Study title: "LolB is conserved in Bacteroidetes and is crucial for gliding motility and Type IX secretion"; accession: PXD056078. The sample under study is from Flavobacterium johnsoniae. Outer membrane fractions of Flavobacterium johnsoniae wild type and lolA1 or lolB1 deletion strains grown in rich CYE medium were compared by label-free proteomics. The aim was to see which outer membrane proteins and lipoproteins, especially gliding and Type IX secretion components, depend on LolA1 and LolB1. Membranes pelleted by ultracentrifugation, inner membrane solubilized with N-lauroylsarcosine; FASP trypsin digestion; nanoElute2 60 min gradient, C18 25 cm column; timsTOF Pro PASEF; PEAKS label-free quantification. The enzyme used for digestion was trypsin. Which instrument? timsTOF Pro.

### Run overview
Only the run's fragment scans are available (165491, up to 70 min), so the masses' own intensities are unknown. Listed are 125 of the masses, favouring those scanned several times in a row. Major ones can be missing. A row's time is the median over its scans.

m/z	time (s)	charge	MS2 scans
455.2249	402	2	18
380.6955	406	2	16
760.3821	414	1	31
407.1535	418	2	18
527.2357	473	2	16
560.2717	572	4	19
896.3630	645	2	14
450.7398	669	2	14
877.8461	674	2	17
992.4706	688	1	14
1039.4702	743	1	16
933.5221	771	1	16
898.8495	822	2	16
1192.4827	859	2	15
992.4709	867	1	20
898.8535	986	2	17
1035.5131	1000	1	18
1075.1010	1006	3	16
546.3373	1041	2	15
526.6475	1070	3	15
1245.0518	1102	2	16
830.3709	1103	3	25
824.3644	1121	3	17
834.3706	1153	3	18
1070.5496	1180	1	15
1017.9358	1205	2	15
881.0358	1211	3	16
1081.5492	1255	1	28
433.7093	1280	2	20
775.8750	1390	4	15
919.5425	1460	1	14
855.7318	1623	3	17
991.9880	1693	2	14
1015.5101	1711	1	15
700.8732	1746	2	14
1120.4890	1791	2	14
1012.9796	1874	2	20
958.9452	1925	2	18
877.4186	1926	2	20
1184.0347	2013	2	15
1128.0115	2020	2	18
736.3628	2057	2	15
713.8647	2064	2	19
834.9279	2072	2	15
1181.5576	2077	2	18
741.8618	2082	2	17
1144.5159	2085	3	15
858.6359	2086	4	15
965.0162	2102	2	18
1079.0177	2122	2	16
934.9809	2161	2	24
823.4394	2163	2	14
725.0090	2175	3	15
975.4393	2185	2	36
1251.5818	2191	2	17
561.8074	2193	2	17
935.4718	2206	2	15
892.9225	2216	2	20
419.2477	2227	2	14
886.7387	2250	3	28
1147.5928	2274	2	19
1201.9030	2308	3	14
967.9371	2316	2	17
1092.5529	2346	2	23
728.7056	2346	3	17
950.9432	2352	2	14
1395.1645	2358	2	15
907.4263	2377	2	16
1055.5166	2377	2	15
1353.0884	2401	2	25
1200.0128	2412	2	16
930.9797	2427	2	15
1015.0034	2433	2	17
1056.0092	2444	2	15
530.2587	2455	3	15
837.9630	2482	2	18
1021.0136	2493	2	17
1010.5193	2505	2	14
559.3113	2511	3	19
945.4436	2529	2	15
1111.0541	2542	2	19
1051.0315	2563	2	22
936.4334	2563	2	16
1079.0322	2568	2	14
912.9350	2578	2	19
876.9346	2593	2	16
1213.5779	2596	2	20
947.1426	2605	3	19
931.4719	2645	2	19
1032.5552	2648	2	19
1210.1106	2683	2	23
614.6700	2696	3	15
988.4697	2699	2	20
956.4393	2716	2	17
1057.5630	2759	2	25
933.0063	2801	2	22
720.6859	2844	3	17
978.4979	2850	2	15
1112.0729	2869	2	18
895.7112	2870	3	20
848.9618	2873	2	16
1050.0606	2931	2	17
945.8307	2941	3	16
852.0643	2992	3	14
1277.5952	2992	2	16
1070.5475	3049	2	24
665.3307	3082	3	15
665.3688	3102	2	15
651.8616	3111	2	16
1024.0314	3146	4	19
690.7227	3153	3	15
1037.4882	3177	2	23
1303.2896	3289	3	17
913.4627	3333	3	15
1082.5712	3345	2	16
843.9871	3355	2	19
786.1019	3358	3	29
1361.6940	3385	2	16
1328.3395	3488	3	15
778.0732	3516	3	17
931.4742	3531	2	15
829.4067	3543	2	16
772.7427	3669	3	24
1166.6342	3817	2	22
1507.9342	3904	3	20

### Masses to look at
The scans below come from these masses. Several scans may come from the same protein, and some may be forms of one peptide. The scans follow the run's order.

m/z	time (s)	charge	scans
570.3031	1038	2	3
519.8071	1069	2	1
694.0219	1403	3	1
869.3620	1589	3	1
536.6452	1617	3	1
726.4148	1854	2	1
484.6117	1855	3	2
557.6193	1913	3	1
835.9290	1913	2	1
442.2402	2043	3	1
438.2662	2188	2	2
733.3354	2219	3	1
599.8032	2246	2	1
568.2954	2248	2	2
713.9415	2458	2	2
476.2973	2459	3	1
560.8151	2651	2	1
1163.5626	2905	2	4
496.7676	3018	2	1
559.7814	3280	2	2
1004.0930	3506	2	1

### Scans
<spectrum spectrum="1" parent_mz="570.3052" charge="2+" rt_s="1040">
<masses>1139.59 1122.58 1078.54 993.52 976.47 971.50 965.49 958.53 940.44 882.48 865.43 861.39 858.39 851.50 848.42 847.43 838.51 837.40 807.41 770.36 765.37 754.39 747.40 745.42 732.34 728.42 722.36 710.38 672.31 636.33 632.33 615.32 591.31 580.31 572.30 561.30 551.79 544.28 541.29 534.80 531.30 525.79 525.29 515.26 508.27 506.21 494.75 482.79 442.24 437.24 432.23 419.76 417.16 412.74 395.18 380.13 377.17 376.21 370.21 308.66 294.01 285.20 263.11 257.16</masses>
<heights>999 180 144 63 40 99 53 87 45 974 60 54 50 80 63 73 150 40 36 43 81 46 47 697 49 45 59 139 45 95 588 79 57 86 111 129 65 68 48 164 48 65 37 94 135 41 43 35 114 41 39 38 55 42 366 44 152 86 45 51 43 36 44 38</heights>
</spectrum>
Ion assignments: 561.30 y5; 632.33 y6 +A; 745.42 y7 +L; 882.48 y8 +H; 395.18 b3 +AWH; 508.27 b4 +L; 636.33 b6 +AG; 865.43 b8 +QT; 544.28 y5-NH3; 615.32 y6-NH3; 377.17 b3-H2O; 847.43 b8-H2O; 848.42 b8-NH3; 976.47 b9-NH3; 1139.59 prec; 370.21 internal-LAGQ
Peptide call: AWHLAGQTQK, probability 0.99
Source protein: FAD dependent oxidoreductase (Fjoh_0279, A5FNA2)

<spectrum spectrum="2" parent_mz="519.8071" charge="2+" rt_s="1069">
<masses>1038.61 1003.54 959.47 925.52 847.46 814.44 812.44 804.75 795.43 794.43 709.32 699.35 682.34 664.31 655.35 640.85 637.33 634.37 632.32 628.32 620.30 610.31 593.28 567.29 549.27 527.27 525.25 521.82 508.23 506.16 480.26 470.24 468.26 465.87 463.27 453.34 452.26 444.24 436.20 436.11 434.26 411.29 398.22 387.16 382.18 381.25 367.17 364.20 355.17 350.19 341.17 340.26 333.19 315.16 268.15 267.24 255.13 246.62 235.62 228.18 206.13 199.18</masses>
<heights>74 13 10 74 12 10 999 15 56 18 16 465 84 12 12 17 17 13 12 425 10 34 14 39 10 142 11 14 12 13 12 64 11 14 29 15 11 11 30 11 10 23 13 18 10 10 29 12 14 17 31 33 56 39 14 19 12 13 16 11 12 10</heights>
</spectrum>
Ion assignments: 333.19 y3 +SAR; 470.24 y4 +H; 527.27 y5 +G; 628.32 y6 +T; 699.35 y7 +A; 350.19 y7 2+; 812.44 y8 +L; 925.52 y9 +I; 463.27 y9 2+; 340.26 b3 +LIL; 411.29 b4 +A; 255.13 y5-H2O 2+; 610.31 y6-H2O; 682.34 y7-NH3; 341.17 y7-H2O 2+; 794.43 y8-H2O; 199.18 a2; 1038.61 prec; 367.17 internal-ATGH
Peptide call: LILATGHSAR, probability 0.99
Source protein: FAD dependent oxidoreductase (Fjoh_0279, A5FNA2)

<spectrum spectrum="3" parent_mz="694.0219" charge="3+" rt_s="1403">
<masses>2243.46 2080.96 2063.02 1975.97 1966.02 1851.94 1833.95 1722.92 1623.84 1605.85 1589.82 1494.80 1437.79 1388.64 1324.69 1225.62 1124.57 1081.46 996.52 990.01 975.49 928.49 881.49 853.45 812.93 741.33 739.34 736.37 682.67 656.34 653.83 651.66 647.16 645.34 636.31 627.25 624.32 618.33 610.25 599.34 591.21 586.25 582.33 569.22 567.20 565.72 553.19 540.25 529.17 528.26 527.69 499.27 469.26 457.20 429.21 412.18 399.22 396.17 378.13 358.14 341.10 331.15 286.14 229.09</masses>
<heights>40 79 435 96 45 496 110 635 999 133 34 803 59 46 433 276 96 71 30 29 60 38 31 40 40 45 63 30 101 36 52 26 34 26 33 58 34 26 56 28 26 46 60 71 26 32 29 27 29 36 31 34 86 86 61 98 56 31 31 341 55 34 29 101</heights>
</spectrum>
Ion assignments: 469.26 y4; 582.33 y5 +I; 996.52 y9; 1124.57 y10 +Q; 1225.62 y11 +T; 1324.69 y12 +V; 1437.79 y13 +I; 1494.80 y14 +G; 1623.84 y15 +E; 1722.92 y16 +V; 1851.94 y17 +E; 1966.02 y18 +N; 229.09 b2 +NN; 358.14 b3 +E; 457.20 b4 +V; 586.25 b5 +E; 1605.85 y15-H2O; 853.45 y16-NH3 2+; 1833.95 y17-H2O; 341.10 b3-NH3; 569.22 b5-NH3; 429.21 a4; 399.22 internal-VEGI
Peptide call: NNEVEGIVTQNGDKIHANK, probability 0.99
Source protein: FAD dependent oxidoreductase (Fjoh_0279, A5FNA2)

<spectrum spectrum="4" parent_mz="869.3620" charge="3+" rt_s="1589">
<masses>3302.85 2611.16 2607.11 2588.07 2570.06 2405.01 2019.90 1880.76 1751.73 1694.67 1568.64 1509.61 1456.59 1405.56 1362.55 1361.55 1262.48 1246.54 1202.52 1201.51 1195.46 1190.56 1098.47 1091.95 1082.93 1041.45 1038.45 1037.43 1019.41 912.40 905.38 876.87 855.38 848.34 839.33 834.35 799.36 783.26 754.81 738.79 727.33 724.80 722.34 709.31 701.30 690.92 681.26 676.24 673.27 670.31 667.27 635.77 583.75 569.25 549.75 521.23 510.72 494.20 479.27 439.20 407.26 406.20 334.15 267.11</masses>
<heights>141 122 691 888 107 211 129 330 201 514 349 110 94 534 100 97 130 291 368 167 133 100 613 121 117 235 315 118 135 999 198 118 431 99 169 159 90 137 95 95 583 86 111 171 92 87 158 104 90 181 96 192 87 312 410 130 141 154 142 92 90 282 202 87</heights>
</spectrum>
Ion assignments: 406.20 y4; 569.25 y5 +Y; 670.31 y6 +T; 727.33 y7 +G; 855.38 y9 +GA; 912.40 y10 +G; 1041.45 y11 +E; 521.23 y11 2+; 1098.47 y12 +G; 549.75 y12 2+; 1405.56 y14 +C[Carbamidomethyl]F; 1568.64 y15 +Y; 267.11 b2 +EH; 479.27 b4 +IV; 722.34 b6 +NE; 1038.45 b9 +DSN; 1201.51 b10 +Y; 1361.55 b11 +C[Carbamidomethyl]; 754.81 b12 2+ +F; 1694.67 b14 +GE; 1751.73 b15 +G; 1019.41 b19 2+; 709.31 y7-H2O; 510.72 b9-H2O 2+; 839.33 b14-NH3 2+; 1091.95 b20-H2O 2+; 1362.55 b11 isotope
Peptide call: EHIVNEDSNYC[Carbamidomethyl]FGEGGAGTYSDGK, probability 0.99
Source protein: FAD dependent oxidoreductase (Fjoh_0279, A5FNA2)

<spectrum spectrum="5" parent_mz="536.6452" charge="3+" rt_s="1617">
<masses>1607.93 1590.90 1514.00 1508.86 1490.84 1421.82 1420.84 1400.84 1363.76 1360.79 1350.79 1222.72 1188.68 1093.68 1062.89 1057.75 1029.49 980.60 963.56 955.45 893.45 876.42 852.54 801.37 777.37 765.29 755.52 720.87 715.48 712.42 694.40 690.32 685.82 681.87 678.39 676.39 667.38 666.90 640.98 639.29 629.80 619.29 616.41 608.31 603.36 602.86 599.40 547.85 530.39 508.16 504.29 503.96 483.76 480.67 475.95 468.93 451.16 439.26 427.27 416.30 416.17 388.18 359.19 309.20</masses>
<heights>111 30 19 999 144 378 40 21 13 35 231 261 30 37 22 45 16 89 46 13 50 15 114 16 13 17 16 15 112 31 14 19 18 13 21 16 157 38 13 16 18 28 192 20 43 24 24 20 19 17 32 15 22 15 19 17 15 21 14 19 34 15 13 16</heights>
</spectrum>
Ion assignments: 416.30 y3 +LKR; 616.41 y5 +SI; 715.48 y6 +V; 852.54 y7 +H; 980.60 y8 +Q; 1093.68 y9 +I; 1222.72 y10 +E; 1350.79 y11 +Q; 1421.82 y12 +A; 1508.86 y13 +S; 893.45 b8; 963.56 y8-NH3; 602.86 y10-H2O 2+; 603.36 y10-NH3 2+; 666.90 y11-H2O 2+; 667.38 y11-NH3 2+; 1490.84 y13-H2O; 876.42 b8-NH3; 1607.93 prec
Peptide call: VSAQEIQHVSILKR, probability 0.99
Source protein: FAD dependent oxidoreductase (Fjoh_0279, A5FNA2)

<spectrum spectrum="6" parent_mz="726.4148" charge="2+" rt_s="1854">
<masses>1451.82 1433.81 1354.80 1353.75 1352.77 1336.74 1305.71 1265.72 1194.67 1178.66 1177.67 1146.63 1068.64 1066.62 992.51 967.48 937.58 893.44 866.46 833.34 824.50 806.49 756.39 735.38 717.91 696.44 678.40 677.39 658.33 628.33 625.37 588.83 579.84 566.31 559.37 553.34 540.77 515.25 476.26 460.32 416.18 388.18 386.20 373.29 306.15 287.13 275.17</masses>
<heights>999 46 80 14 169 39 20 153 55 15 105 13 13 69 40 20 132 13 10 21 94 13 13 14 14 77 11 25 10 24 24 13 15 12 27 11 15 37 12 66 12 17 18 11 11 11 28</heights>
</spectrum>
Relative to scan 5, the neutral mass is about 156.10 Da lighter. Recurring here: scan 5's b8. Shifted by that mass: that scan's y5 to 460.32 (y4 here), y6 to 559.37 (y5 here), y7 to 696.44 (y6 here), y8 to 824.50 (y7 here), y9 to 937.58 (y8 here).
Ion assignments: 460.32 y4; 559.37 y5 +V; 696.44 y6 +H; 824.50 y7 +Q; 937.58 y8 +I; 1066.62 y9 +E; 1194.67 y10 +Q; 1265.72 y11 +A; 1352.77 y12 +S; 386.20 b4; 515.25 b5 +E; 628.33 b6 +I; 756.39 b7 +Q; 893.44 b8 +H; 992.51 b9 +V; 1305.71 b12 +SIL; 806.49 y7-H2O; 1177.67 y10-NH3; 588.83 y10-H2O 2+; 717.91 prec-NH3 2+; 1451.82 prec; 287.13 internal-SAQ
Peptide call: VSAQEIQHVSILK, probability 0.99
Source protein: FAD dependent oxidoreductase (Fjoh_0279, A5FNA2)

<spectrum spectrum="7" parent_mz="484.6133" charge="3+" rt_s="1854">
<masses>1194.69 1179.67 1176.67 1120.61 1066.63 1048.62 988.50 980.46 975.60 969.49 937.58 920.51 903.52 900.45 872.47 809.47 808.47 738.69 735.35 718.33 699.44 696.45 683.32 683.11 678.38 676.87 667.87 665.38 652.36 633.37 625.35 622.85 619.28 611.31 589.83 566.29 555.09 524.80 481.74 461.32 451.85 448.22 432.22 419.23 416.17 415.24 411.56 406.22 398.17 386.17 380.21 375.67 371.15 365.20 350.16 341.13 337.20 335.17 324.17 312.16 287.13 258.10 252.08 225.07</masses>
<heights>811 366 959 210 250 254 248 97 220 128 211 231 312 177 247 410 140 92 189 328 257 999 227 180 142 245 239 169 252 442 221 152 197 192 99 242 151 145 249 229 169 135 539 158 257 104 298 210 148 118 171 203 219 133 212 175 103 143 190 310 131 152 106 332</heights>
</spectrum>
Same neutral mass as scan 6, in a different charge state and at about the same time. The peaks in common include that scan's y6, y8, y9 and y10.
Ion assignments: 696.45 y6; 937.58 y8 +IQ; 1066.63 y9 +E; 1194.69 y10 +Q; 633.37 y11 2+ +A; 676.87 y12 2+ +S; 1048.62 y9-H2O; 1176.67 y10-H2O; 667.87 y12-H2O 2+; 611.31 b6-NH3; 287.13 internal-SAQ; 324.17 internal-HVS
Peptide call: VSAQEIQHVSILK, probability 0.99
Source protein: FAD dependent oxidoreductase (Fjoh_0279, A5FNA2)

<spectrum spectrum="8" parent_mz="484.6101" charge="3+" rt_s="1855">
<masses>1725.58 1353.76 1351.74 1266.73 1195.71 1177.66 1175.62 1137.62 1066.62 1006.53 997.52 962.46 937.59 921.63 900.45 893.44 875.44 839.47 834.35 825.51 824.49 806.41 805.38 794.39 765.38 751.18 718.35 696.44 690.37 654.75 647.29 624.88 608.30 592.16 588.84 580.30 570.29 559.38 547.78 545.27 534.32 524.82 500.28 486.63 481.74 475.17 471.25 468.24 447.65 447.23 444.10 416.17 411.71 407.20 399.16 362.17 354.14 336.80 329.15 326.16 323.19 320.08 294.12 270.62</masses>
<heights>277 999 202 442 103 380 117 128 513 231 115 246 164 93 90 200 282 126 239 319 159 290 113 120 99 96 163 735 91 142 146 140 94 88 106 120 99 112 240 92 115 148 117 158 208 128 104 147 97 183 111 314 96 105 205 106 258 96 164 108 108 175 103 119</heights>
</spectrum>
Same neutral mass as scan 6, at another charge and at about the same time. Shared peaks include scan 6's b8, y5, y6, y7, y8 and y9.
Ion assignments: 559.38 y5; 696.44 y6 +H; 824.49 y7 +Q; 937.59 y8 +I; 1066.62 y9 +E; 893.44 b8; 447.23 b8 2+; 524.82 y9-H2O 2+; 1177.66 y10-NH3; 588.84 y10-H2O 2+; 875.44 b8-H2O; 1175.62 b11-NH3; 329.15 internal-AQE
Peptide call: VSAQEIQHVSILK, probability 0.90
Source protein: FAD dependent oxidoreductase (Fjoh_0279, A5FNA2)

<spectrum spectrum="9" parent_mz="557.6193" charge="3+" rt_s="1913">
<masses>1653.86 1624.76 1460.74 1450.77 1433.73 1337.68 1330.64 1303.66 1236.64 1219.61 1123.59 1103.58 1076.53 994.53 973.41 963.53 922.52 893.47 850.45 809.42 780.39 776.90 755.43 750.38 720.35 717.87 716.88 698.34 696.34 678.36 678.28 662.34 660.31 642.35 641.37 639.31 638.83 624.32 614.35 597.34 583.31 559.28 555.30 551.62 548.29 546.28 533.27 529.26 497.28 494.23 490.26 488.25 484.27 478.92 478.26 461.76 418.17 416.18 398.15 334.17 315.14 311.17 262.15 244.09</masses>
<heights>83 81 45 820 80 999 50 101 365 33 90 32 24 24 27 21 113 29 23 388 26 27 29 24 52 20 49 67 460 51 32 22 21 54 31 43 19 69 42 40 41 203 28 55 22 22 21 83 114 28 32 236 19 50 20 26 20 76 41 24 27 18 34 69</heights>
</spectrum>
Ion assignments: 262.15 y2 +SR; 488.25 y4 +PE; 559.28 y5 +A; 696.34 y6 +H; 809.42 y7 +L; 922.52 y8 +I; 461.76 y8 2+; 497.28 y9 2+ +A; 1236.64 y11 +NE; 1337.68 y12 +T; 1450.77 y13 +L; 334.17 b3 +GYL; 1219.61 y11-NH3; 1433.73 y13-NH3; 716.88 y13-H2O 2+; 548.29 b10-NH3 2+; 583.31 b11-H2O 2+; 551.62 prec-H2O 3+; 244.09 internal-NE; 416.18 internal-TNEA
Peptide call: GYLTNEAILHAPESR, probability 0.99
Source protein: FAD dependent oxidoreductase (Fjoh_0279, A5FNA2)

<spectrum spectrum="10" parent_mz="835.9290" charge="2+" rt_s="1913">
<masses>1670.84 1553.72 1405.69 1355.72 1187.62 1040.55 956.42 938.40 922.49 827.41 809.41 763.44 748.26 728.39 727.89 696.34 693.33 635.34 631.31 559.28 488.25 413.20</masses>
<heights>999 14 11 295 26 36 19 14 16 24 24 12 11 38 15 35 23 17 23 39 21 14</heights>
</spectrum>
The same neutral mass as scan 9, at another charge and at about the same time. The peaks in common include scan 9's y4, y5, y6, y7 and y8.
Ion assignments: 488.25 y4; 559.28 y5 +A; 696.34 y6 +H; 809.41 y7 +L; 922.49 y8 +I; 827.41 prec-NH3 2+; 1670.84 prec
Peptide call: GYLTNEAILHAPESR, probability 0.90
Source protein: FAD dependent oxidoreductase (Fjoh_0279, A5FNA2)

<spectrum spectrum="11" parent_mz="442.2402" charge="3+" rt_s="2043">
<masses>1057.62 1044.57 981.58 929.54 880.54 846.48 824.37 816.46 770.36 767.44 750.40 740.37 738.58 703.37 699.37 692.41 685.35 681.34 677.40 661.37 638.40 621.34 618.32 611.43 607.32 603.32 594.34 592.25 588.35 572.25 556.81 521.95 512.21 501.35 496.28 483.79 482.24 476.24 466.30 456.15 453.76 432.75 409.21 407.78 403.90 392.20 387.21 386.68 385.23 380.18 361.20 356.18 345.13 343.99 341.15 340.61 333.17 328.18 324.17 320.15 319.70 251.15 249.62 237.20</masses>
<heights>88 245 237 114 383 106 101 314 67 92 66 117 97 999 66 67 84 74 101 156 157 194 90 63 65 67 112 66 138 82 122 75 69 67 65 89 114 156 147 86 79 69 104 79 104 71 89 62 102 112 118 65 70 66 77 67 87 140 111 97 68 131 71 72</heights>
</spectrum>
Ion assignments: 501.35 y4; 638.40 y5 +H; 319.70 y5 2+; 767.44 y6 +E; 880.54 y7 +L; 981.58 y8 +T; 556.81 y9 2+ +M; 403.90 y10 3+ +P; 824.37 b7
Peptide call: DPMTLEHLQIK, probability 0.99
Source protein: FAD dependent oxidoreductase (Fjoh_0279, A5FNA2)

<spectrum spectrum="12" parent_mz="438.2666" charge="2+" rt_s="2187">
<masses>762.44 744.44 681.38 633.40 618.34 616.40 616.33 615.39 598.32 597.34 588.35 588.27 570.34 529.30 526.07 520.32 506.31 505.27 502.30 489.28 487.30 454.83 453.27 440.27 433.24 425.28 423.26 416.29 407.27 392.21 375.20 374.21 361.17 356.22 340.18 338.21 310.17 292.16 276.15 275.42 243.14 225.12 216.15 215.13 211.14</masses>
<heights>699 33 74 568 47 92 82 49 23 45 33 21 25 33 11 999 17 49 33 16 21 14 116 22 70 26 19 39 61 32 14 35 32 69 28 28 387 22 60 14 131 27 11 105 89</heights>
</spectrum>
Ion assignments: 310.17 y2 +YK; 423.26 y3 +I; 633.40 y5 +LP; 762.44 y6 +E; 356.22 b3 +IEL; 453.27 b4 +P; 502.30 y4-H2O; 225.12 b2-H2O; 211.14 internal-LP; 340.18 internal-ELP
Peptide call: IELPIYK, probability 0.99
Source protein: FAD dependent oxidoreductase (Fjoh_0279, A5FNA2)

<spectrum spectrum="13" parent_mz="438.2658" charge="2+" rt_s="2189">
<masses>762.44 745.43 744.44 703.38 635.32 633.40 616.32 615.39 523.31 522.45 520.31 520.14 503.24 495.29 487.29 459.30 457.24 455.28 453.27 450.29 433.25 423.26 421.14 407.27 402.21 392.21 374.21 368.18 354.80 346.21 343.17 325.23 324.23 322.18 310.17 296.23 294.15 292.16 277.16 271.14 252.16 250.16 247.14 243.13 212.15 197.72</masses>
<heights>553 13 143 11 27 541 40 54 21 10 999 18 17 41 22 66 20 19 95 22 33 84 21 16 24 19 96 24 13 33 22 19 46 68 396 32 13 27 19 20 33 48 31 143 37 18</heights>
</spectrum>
Same precursor as scan 12 and at about the same time. Shared peaks include that scan's b4, y2, y3, y5 and y6.
Ion assignments: 310.17 y2 +YK; 423.26 y3 +I; 520.31 y4 +P; 633.40 y5 +L; 762.44 y6 +E; 243.13 b2 +IE; 453.27 b4 +LP; 744.44 y6-H2O; 277.16 internal-IY; 324.23 internal-LPI; 487.29 internal-LPIY
Peptide call: IELPIYK, probability 0.99
Source protein: FAD dependent oxidoreductase (Fjoh_0279, A5FNA2)

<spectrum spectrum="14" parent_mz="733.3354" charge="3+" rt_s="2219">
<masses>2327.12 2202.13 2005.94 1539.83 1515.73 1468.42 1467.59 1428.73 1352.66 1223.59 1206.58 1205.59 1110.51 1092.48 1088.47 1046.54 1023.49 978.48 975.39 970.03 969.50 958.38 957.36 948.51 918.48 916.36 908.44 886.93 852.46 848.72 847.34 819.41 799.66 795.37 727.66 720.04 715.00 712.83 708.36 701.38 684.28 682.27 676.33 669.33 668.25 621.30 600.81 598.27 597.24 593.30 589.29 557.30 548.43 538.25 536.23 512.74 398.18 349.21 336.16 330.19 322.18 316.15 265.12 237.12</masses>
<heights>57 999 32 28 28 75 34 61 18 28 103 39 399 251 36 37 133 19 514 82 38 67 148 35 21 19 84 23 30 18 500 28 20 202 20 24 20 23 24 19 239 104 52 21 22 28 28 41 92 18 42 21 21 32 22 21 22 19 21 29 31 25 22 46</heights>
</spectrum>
Ion assignments: 322.18 y2 +FR; 597.24 y4 +C[Carbamidomethyl]D; 684.28 y5 +S; 847.34 y6 +Y; 975.39 y7 +Q; 1088.47 y8 +I; 682.27 b6; 795.37 b7 +L; 398.18 b7 2+; 908.44 b8 +I; 1023.49 b9 +D; 1110.51 b10 +S; 1223.59 b11 +I; 676.33 b12 2+ +Q; 958.38 y7-NH3; 536.23 y8-NH3 2+; 1092.48 b10-H2O; 1205.59 b11-H2O; 1206.58 b11-NH3; 727.66 prec-NH3 3+; 316.15 internal-IDS
Peptide call: AEHSQELIDSIQYSC[Carbamidomethyl]DFR, probability 0.99
Source protein: FAD dependent oxidoreductase (Fjoh_0279, A5FNA2)

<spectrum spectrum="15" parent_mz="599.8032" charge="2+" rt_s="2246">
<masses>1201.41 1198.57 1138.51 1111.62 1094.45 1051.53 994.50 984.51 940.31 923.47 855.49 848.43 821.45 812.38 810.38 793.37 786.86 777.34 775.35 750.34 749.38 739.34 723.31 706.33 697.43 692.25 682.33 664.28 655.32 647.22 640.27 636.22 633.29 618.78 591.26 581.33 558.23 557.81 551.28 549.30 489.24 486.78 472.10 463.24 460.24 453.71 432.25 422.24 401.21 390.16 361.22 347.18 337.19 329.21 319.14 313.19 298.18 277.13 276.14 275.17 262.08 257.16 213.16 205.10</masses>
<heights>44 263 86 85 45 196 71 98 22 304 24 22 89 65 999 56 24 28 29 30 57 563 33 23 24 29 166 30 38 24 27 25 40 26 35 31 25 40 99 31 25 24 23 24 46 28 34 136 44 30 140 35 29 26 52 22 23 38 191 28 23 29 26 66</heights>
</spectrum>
Ion assignments: 275.17 y2 +QK; 422.24 y3 +F; 551.28 y4 +E; 682.33 y5 +M; 739.34 y6 +G; 810.38 y7 +A; 923.47 y8 +L; 994.50 y9 +A; 1051.53 y10 +G; 205.10 b2 +FG; 276.14 b3 +A; 257.16 y2-H2O; 489.24 y9-NH3 2+; 313.19 internal-GALA
Peptide call: FGALAGMEFQK, probability 0.99
Source protein: FAD dependent oxidoreductase (Fjoh_0279, A5FNA2)

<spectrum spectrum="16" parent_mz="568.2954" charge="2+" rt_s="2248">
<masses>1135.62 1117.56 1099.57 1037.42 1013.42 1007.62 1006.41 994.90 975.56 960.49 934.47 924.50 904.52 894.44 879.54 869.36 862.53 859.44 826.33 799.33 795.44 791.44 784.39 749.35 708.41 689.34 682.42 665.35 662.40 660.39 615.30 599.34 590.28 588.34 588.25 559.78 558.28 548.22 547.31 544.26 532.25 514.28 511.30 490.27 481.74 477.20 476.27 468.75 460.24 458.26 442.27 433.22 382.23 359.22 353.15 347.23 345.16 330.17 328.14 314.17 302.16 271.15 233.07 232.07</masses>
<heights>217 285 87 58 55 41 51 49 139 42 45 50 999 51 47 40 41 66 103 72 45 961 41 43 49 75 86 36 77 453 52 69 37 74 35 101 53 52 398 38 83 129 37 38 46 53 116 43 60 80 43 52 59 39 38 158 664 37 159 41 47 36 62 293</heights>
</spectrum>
Ion assignments: 347.23 y3 +SLK; 476.27 y4 +E; 547.31 y5 +A; 660.39 y6 +I; 791.44 y7 +M; 904.52 y8 +L; 975.56 y9 +A; 232.07 b2 +C[Carbamidomethyl]A; 345.16 b3 +L; 458.26 y4-H2O; 559.78 prec-NH3 2+; 330.17 internal-ESL
Peptide call: C[Carbamidomethyl]ALMIAESLK, probability 0.99
Source protein: FAD dependent oxidoreductase (Fjoh_0279, A5FNA2)

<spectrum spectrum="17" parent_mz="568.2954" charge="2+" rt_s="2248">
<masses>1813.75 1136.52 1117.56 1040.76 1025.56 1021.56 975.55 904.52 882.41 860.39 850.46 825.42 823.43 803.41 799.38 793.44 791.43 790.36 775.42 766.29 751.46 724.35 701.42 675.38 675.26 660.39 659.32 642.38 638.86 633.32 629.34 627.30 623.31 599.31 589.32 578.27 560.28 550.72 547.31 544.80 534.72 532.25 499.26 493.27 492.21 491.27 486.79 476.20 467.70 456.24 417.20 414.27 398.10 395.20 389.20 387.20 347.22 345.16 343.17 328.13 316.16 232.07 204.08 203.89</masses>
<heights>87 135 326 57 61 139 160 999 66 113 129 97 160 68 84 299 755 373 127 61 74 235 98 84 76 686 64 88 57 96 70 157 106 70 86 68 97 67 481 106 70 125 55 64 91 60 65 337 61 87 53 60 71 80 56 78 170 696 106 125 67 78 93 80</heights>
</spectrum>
The same precursor as scan 16 and at about the same time. Shared peaks include scan 16's b2, b3, y5, y6, y7, y8 and y9.
Ion assignments: 547.31 y5; 660.39 y6 +I; 791.43 y7 +M; 904.52 y8 +L; 975.55 y9 +A; 232.07 b2 +C[Carbamidomethyl]A; 345.16 b3 +L; 476.20 b4 +M; 642.38 y6-H2O; 204.08 a2
Peptide call: C[Carbamidomethyl]ALMIAESLK, probability 0.99
Source protein: FAD dependent oxidoreductase (Fjoh_0279, A5FNA2)

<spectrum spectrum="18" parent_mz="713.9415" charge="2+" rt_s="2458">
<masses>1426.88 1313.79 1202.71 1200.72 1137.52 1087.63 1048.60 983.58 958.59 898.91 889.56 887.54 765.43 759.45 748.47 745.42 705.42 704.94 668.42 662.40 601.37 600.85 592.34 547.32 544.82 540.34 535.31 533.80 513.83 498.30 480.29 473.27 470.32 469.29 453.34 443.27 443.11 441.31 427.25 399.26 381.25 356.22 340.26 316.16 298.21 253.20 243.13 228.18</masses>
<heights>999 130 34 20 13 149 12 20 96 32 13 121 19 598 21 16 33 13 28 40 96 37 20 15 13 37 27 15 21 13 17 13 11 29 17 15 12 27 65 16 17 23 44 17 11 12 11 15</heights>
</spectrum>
Ion assignments: 662.40 y6; 759.45 y7 +P; 887.54 y8 +K; 958.59 y9 +A; 1087.63 y10 +E; 1200.72 y11 +I; 600.85 y11 2+; 1313.79 y12 +L; 340.26 b3 +ILI; 540.34 b5 +EA; 668.42 b6 +K; 983.58 b9 +PFA; 498.30 y5-NH3; 535.31 y10-H2O 2+; 592.34 y11-NH3 2+; 748.47 b7-NH3; 704.94 prec-H2O 2+; 705.42 prec-NH3 2+; 1426.88 prec; 243.13 internal-IE; 356.22 internal-LIE; 427.25 internal-LIEA
Peptide call: ILIEAKPFALGVR, probability 0.99
Source protein: FAD dependent oxidoreductase (Fjoh_0279, A5FNA2)

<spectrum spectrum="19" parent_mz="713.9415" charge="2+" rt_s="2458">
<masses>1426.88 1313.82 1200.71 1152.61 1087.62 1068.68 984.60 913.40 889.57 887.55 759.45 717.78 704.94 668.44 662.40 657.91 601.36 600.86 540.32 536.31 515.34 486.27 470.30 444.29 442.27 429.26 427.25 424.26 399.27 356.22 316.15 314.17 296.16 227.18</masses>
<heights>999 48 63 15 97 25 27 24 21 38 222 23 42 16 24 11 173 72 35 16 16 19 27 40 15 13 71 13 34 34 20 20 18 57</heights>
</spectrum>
Same precursor as scan 18 and at about the same time. The peaks in common include scan 18's y6, y7, y8, y10, y11 and y11 2+.
Ion assignments: 444.29 y4; 515.34 y5 +A; 662.40 y6 +F; 759.45 y7 +P; 887.55 y8 +K; 1087.62 y10 +EA; 1200.71 y11 +I; 600.86 y11 2+; 227.18 b2 +IL; 668.44 b6; 540.32 b10-NH3 2+; 704.94 prec-H2O 2+; 1426.88 prec; 296.16 internal-IEA-H2O; 314.17 internal-IEA; 356.22 internal-LIE; 486.27 internal-PFALG
Peptide call: ILIEAKPFALGVR, probability 0.99
Source protein: FAD dependent oxidoreductase (Fjoh_0279, A5FNA2)

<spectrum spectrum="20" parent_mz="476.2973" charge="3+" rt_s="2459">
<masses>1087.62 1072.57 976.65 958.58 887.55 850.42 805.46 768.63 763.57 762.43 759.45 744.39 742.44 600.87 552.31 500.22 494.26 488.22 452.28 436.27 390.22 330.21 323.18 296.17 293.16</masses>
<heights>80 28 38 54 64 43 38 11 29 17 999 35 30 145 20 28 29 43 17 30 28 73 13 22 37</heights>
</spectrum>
The same neutral mass as scan 18, in a different charge state and at about the same time. Shared peaks include scan 18's y7, y8, y9, y10 and y11 2+.
Ion assignments: 759.45 y7; 887.55 y8 +K; 958.58 y9 +A; 1087.62 y10 +E; 600.87 y11 2+ +I
Peptide call: ILIEAKPFALGVR, probability 0.90
Source protein: FAD dependent oxidoreductase (Fjoh_0279, A5FNA2)

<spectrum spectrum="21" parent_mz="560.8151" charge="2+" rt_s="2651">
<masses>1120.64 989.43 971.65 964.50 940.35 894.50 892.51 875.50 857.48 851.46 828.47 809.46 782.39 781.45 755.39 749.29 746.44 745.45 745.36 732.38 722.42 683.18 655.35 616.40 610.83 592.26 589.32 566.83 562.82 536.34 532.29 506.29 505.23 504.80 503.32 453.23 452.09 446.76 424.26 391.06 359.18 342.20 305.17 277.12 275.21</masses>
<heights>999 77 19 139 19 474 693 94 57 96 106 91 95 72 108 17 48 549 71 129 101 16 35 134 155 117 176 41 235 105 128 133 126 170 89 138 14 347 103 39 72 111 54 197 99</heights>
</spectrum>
Ion assignments: 275.21 y2 +KK; 503.32 y4 +LD; 616.40 y5 +L; 745.45 y6 +E; 892.51 y7 +F; 446.76 y7 2+; 505.23 b4; 875.50 y7-NH3; 1120.64 prec
Peptide call: DIFELLDKK, probability 0.99
Source protein: FAD dependent oxidoreductase (Fjoh_0279, A5FNA2)

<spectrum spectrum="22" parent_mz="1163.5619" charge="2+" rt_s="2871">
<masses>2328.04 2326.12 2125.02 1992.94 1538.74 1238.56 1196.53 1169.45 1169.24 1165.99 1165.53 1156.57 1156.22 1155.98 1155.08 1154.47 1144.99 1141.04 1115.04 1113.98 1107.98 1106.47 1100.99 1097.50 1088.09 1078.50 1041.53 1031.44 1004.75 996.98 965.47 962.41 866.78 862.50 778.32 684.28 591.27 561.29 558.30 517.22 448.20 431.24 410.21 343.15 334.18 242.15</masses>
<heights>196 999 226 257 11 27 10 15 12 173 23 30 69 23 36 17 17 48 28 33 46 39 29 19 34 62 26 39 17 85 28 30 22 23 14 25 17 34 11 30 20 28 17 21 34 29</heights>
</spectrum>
Ion assignments: 448.20 y4; 561.29 y5 +I; 1992.94 y21; 996.98 y21 2+; 1078.50 y22 2+ +Y; 334.18 b3 +GLY; 431.24 b4 +P; 591.27 b5 +C[Carbamidomethyl]; 962.41 b10; 1196.53 b12 +YA; 2326.12 prec
Peptide call: GLYPC[Carbamidomethyl]GEGAGYAGGIISAAIDGEK, probability 0.90
Source protein: FAD dependent oxidoreductase (Fjoh_0279, A5FNA2)

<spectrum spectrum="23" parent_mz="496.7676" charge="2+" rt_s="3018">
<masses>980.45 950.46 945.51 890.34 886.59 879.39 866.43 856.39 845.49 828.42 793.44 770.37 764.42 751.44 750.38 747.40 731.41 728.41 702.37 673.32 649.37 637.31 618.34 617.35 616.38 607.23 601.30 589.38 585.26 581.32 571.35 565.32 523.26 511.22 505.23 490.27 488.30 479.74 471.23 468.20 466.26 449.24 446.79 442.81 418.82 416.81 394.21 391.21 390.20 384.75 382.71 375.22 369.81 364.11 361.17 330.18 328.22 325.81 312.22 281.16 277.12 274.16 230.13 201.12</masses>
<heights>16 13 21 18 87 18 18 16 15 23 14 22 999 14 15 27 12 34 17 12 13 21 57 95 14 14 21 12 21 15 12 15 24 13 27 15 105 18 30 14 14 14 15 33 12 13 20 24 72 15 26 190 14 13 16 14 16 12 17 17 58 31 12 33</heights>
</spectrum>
Compared with scan 21, this peptide measures about 128.10 Da lighter. The peaks in common include that scan's b4. Moved by the same mass, divided by the ion's charge: scan 21's y4 to 375.22 (y3 here), y5 to 488.30 (y4 here), y6 to 617.35 (y5 here), y7 to 764.42 (y6 here), y7 2+ to 382.71 (y6 2+ here).
Ion assignments: 375.22 y3 +LDK; 488.30 y4 +L; 617.35 y5 +E; 764.42 y6 +F; 382.71 y6 2+; 505.23 b4; 731.41 b6 +LL; 747.40 y6-NH3; 828.42 b7-H2O; 201.12 a2; 277.12 internal-FE
Peptide call: DIFELLDK, probability 0.99
Source protein: FAD dependent oxidoreductase (Fjoh_0279, A5FNA2)

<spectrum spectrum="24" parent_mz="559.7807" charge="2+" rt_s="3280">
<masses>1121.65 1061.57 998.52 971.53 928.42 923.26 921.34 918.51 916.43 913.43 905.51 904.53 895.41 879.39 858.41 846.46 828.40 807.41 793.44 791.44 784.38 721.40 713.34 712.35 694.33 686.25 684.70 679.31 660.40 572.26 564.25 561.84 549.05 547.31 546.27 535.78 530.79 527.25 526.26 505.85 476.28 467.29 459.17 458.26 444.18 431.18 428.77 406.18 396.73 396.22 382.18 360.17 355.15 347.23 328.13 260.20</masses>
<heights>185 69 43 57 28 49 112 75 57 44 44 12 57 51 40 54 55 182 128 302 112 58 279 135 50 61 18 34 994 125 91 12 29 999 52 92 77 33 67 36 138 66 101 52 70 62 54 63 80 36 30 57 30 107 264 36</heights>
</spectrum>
Relative to scan 16, the neutral mass is about 17.03 Da lighter. The peaks in common include scan 16's y3, y4, y5, y6, y7 and y8. Shifted by that mass: that scan's b3 to 328.13.
Ion assignments: 260.20 y2 +LK; 347.23 y3 +S; 476.28 y4 +E; 547.31 y5 +A; 660.40 y6 +I; 791.44 y7 +M; 396.22 y7 2+; 904.53 y8 +L; 328.13 b3 +C[Pyro-carbamidomethyl]AL; 459.17 b4 +M; 572.26 b5 +I; 458.26 y4-H2O; 431.18 a4
Peptide call: C[Pyro-carbamidomethyl]ALMIAESLK, probability 0.70
Source protein: FAD dependent oxidoreductase (Fjoh_0279, A5FNA2), if the peptide is right

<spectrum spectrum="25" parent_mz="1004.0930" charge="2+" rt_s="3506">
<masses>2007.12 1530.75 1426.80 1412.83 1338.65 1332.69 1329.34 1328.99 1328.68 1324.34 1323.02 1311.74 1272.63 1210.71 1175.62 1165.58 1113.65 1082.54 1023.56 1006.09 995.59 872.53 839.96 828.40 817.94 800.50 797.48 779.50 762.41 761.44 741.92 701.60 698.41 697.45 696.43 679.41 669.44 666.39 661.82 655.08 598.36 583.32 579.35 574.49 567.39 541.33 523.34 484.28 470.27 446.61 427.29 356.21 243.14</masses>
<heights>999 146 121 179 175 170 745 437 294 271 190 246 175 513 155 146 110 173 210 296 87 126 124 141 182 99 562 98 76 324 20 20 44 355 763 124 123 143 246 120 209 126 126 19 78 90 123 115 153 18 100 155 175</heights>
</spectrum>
Ion assignments: 800.50 y7; 1113.65 y10 +EIA; 1210.71 y11 +P; 1311.74 y12 +T; 243.14 b2 +EL; 356.21 b3 +L; 696.43 b6 +LQV; 797.48 b7 +T; 1023.56 b9 +PE; 761.44 y14-NH3 2+; 579.35 b5-H2O; 679.41 b6-NH3; 995.59 prec-NH3 2+
Peptide call: ELLLQVTPEIAANELLLK, probability 0.45; or ELLLQVTPEIAANEILLK, probability 0.45
Source protein: FAD dependent oxidoreductase (Fjoh_0279, A5FNA2)

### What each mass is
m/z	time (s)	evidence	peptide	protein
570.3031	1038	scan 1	AWHLAGQTQK	FAD dependent oxidoreductase (A5FNA2)
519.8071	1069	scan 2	LILATGHSAR	FAD dependent oxidoreductase (A5FNA2)
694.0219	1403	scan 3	NNEVEGIVTQNGDKIHANK	FAD dependent oxidoreductase (A5FNA2)
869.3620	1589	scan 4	EHIVNEDSNYC[Carbamidomethyl]FGEGGAGTYSDGK	FAD dependent oxidoreductase (A5FNA2)
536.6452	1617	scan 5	VSAQEIQHVSILKR	FAD dependent oxidoreductase (A5FNA2)
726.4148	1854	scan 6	VSAQEIQHVSILK	FAD dependent oxidoreductase (A5FNA2)
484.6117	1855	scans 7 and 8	VSAQEIQHVSILK	FAD dependent oxidoreductase (A5FNA2)
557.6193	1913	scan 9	GYLTNEAILHAPESR	FAD dependent oxidoreductase (A5FNA2)
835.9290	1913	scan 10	GYLTNEAILHAPESR	FAD dependent oxidoreductase (A5FNA2)
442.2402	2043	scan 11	DPMTLEHLQIK	FAD dependent oxidoreductase (A5FNA2)
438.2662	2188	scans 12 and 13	IELPIYK	FAD dependent oxidoreductase (A5FNA2)
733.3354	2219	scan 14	AEHSQELIDSIQYSC[Carbamidomethyl]DFR	FAD dependent oxidoreductase (A5FNA2)
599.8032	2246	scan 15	FGALAGMEFQK	FAD dependent oxidoreductase (A5FNA2)
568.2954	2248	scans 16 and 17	C[Carbamidomethyl]ALMIAESLK	FAD dependent oxidoreductase (A5FNA2)
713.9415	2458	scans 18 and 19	ILIEAKPFALGVR	FAD dependent oxidoreductase (A5FNA2)
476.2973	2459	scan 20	ILIEAKPFALGVR	FAD dependent oxidoreductase (A5FNA2)
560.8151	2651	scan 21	DIFELLDKK	FAD dependent oxidoreductase (A5FNA2)
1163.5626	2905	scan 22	GLYPC[Carbamidomethyl]GEGAGYAGGIISAAIDGEK	FAD dependent oxidoreductase (A5FNA2)
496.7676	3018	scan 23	DIFELLDK	FAD dependent oxidoreductase (A5FNA2)
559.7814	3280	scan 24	C[Pyro-carbamidomethyl]ALMIAESLK (uncertain)	FAD dependent oxidoreductase (A5FNA2), if the peptide is right
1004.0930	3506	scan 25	ELLLQVTPEIAANELLLK (I or L uncertain)	FAD dependent oxidoreductase (A5FNA2)

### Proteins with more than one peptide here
- Scans 1, 2, 3, 4, 5, 6, 7, 8, 9, 10, 11, 12, 13, 14, 15, 16, 17, 18, 19, 20, 21, 22, 23 and 25: 17 peptides of FAD dependent oxidoreductase (Fjoh_0279, A5FNA2). These scans cover residues 4-21, 30-43, 72-78, 131-154, 225-262, 264-294, 369-379, 385-394, 451-465 and 475-519 of its 519 residues. Scan 24 may belong here too.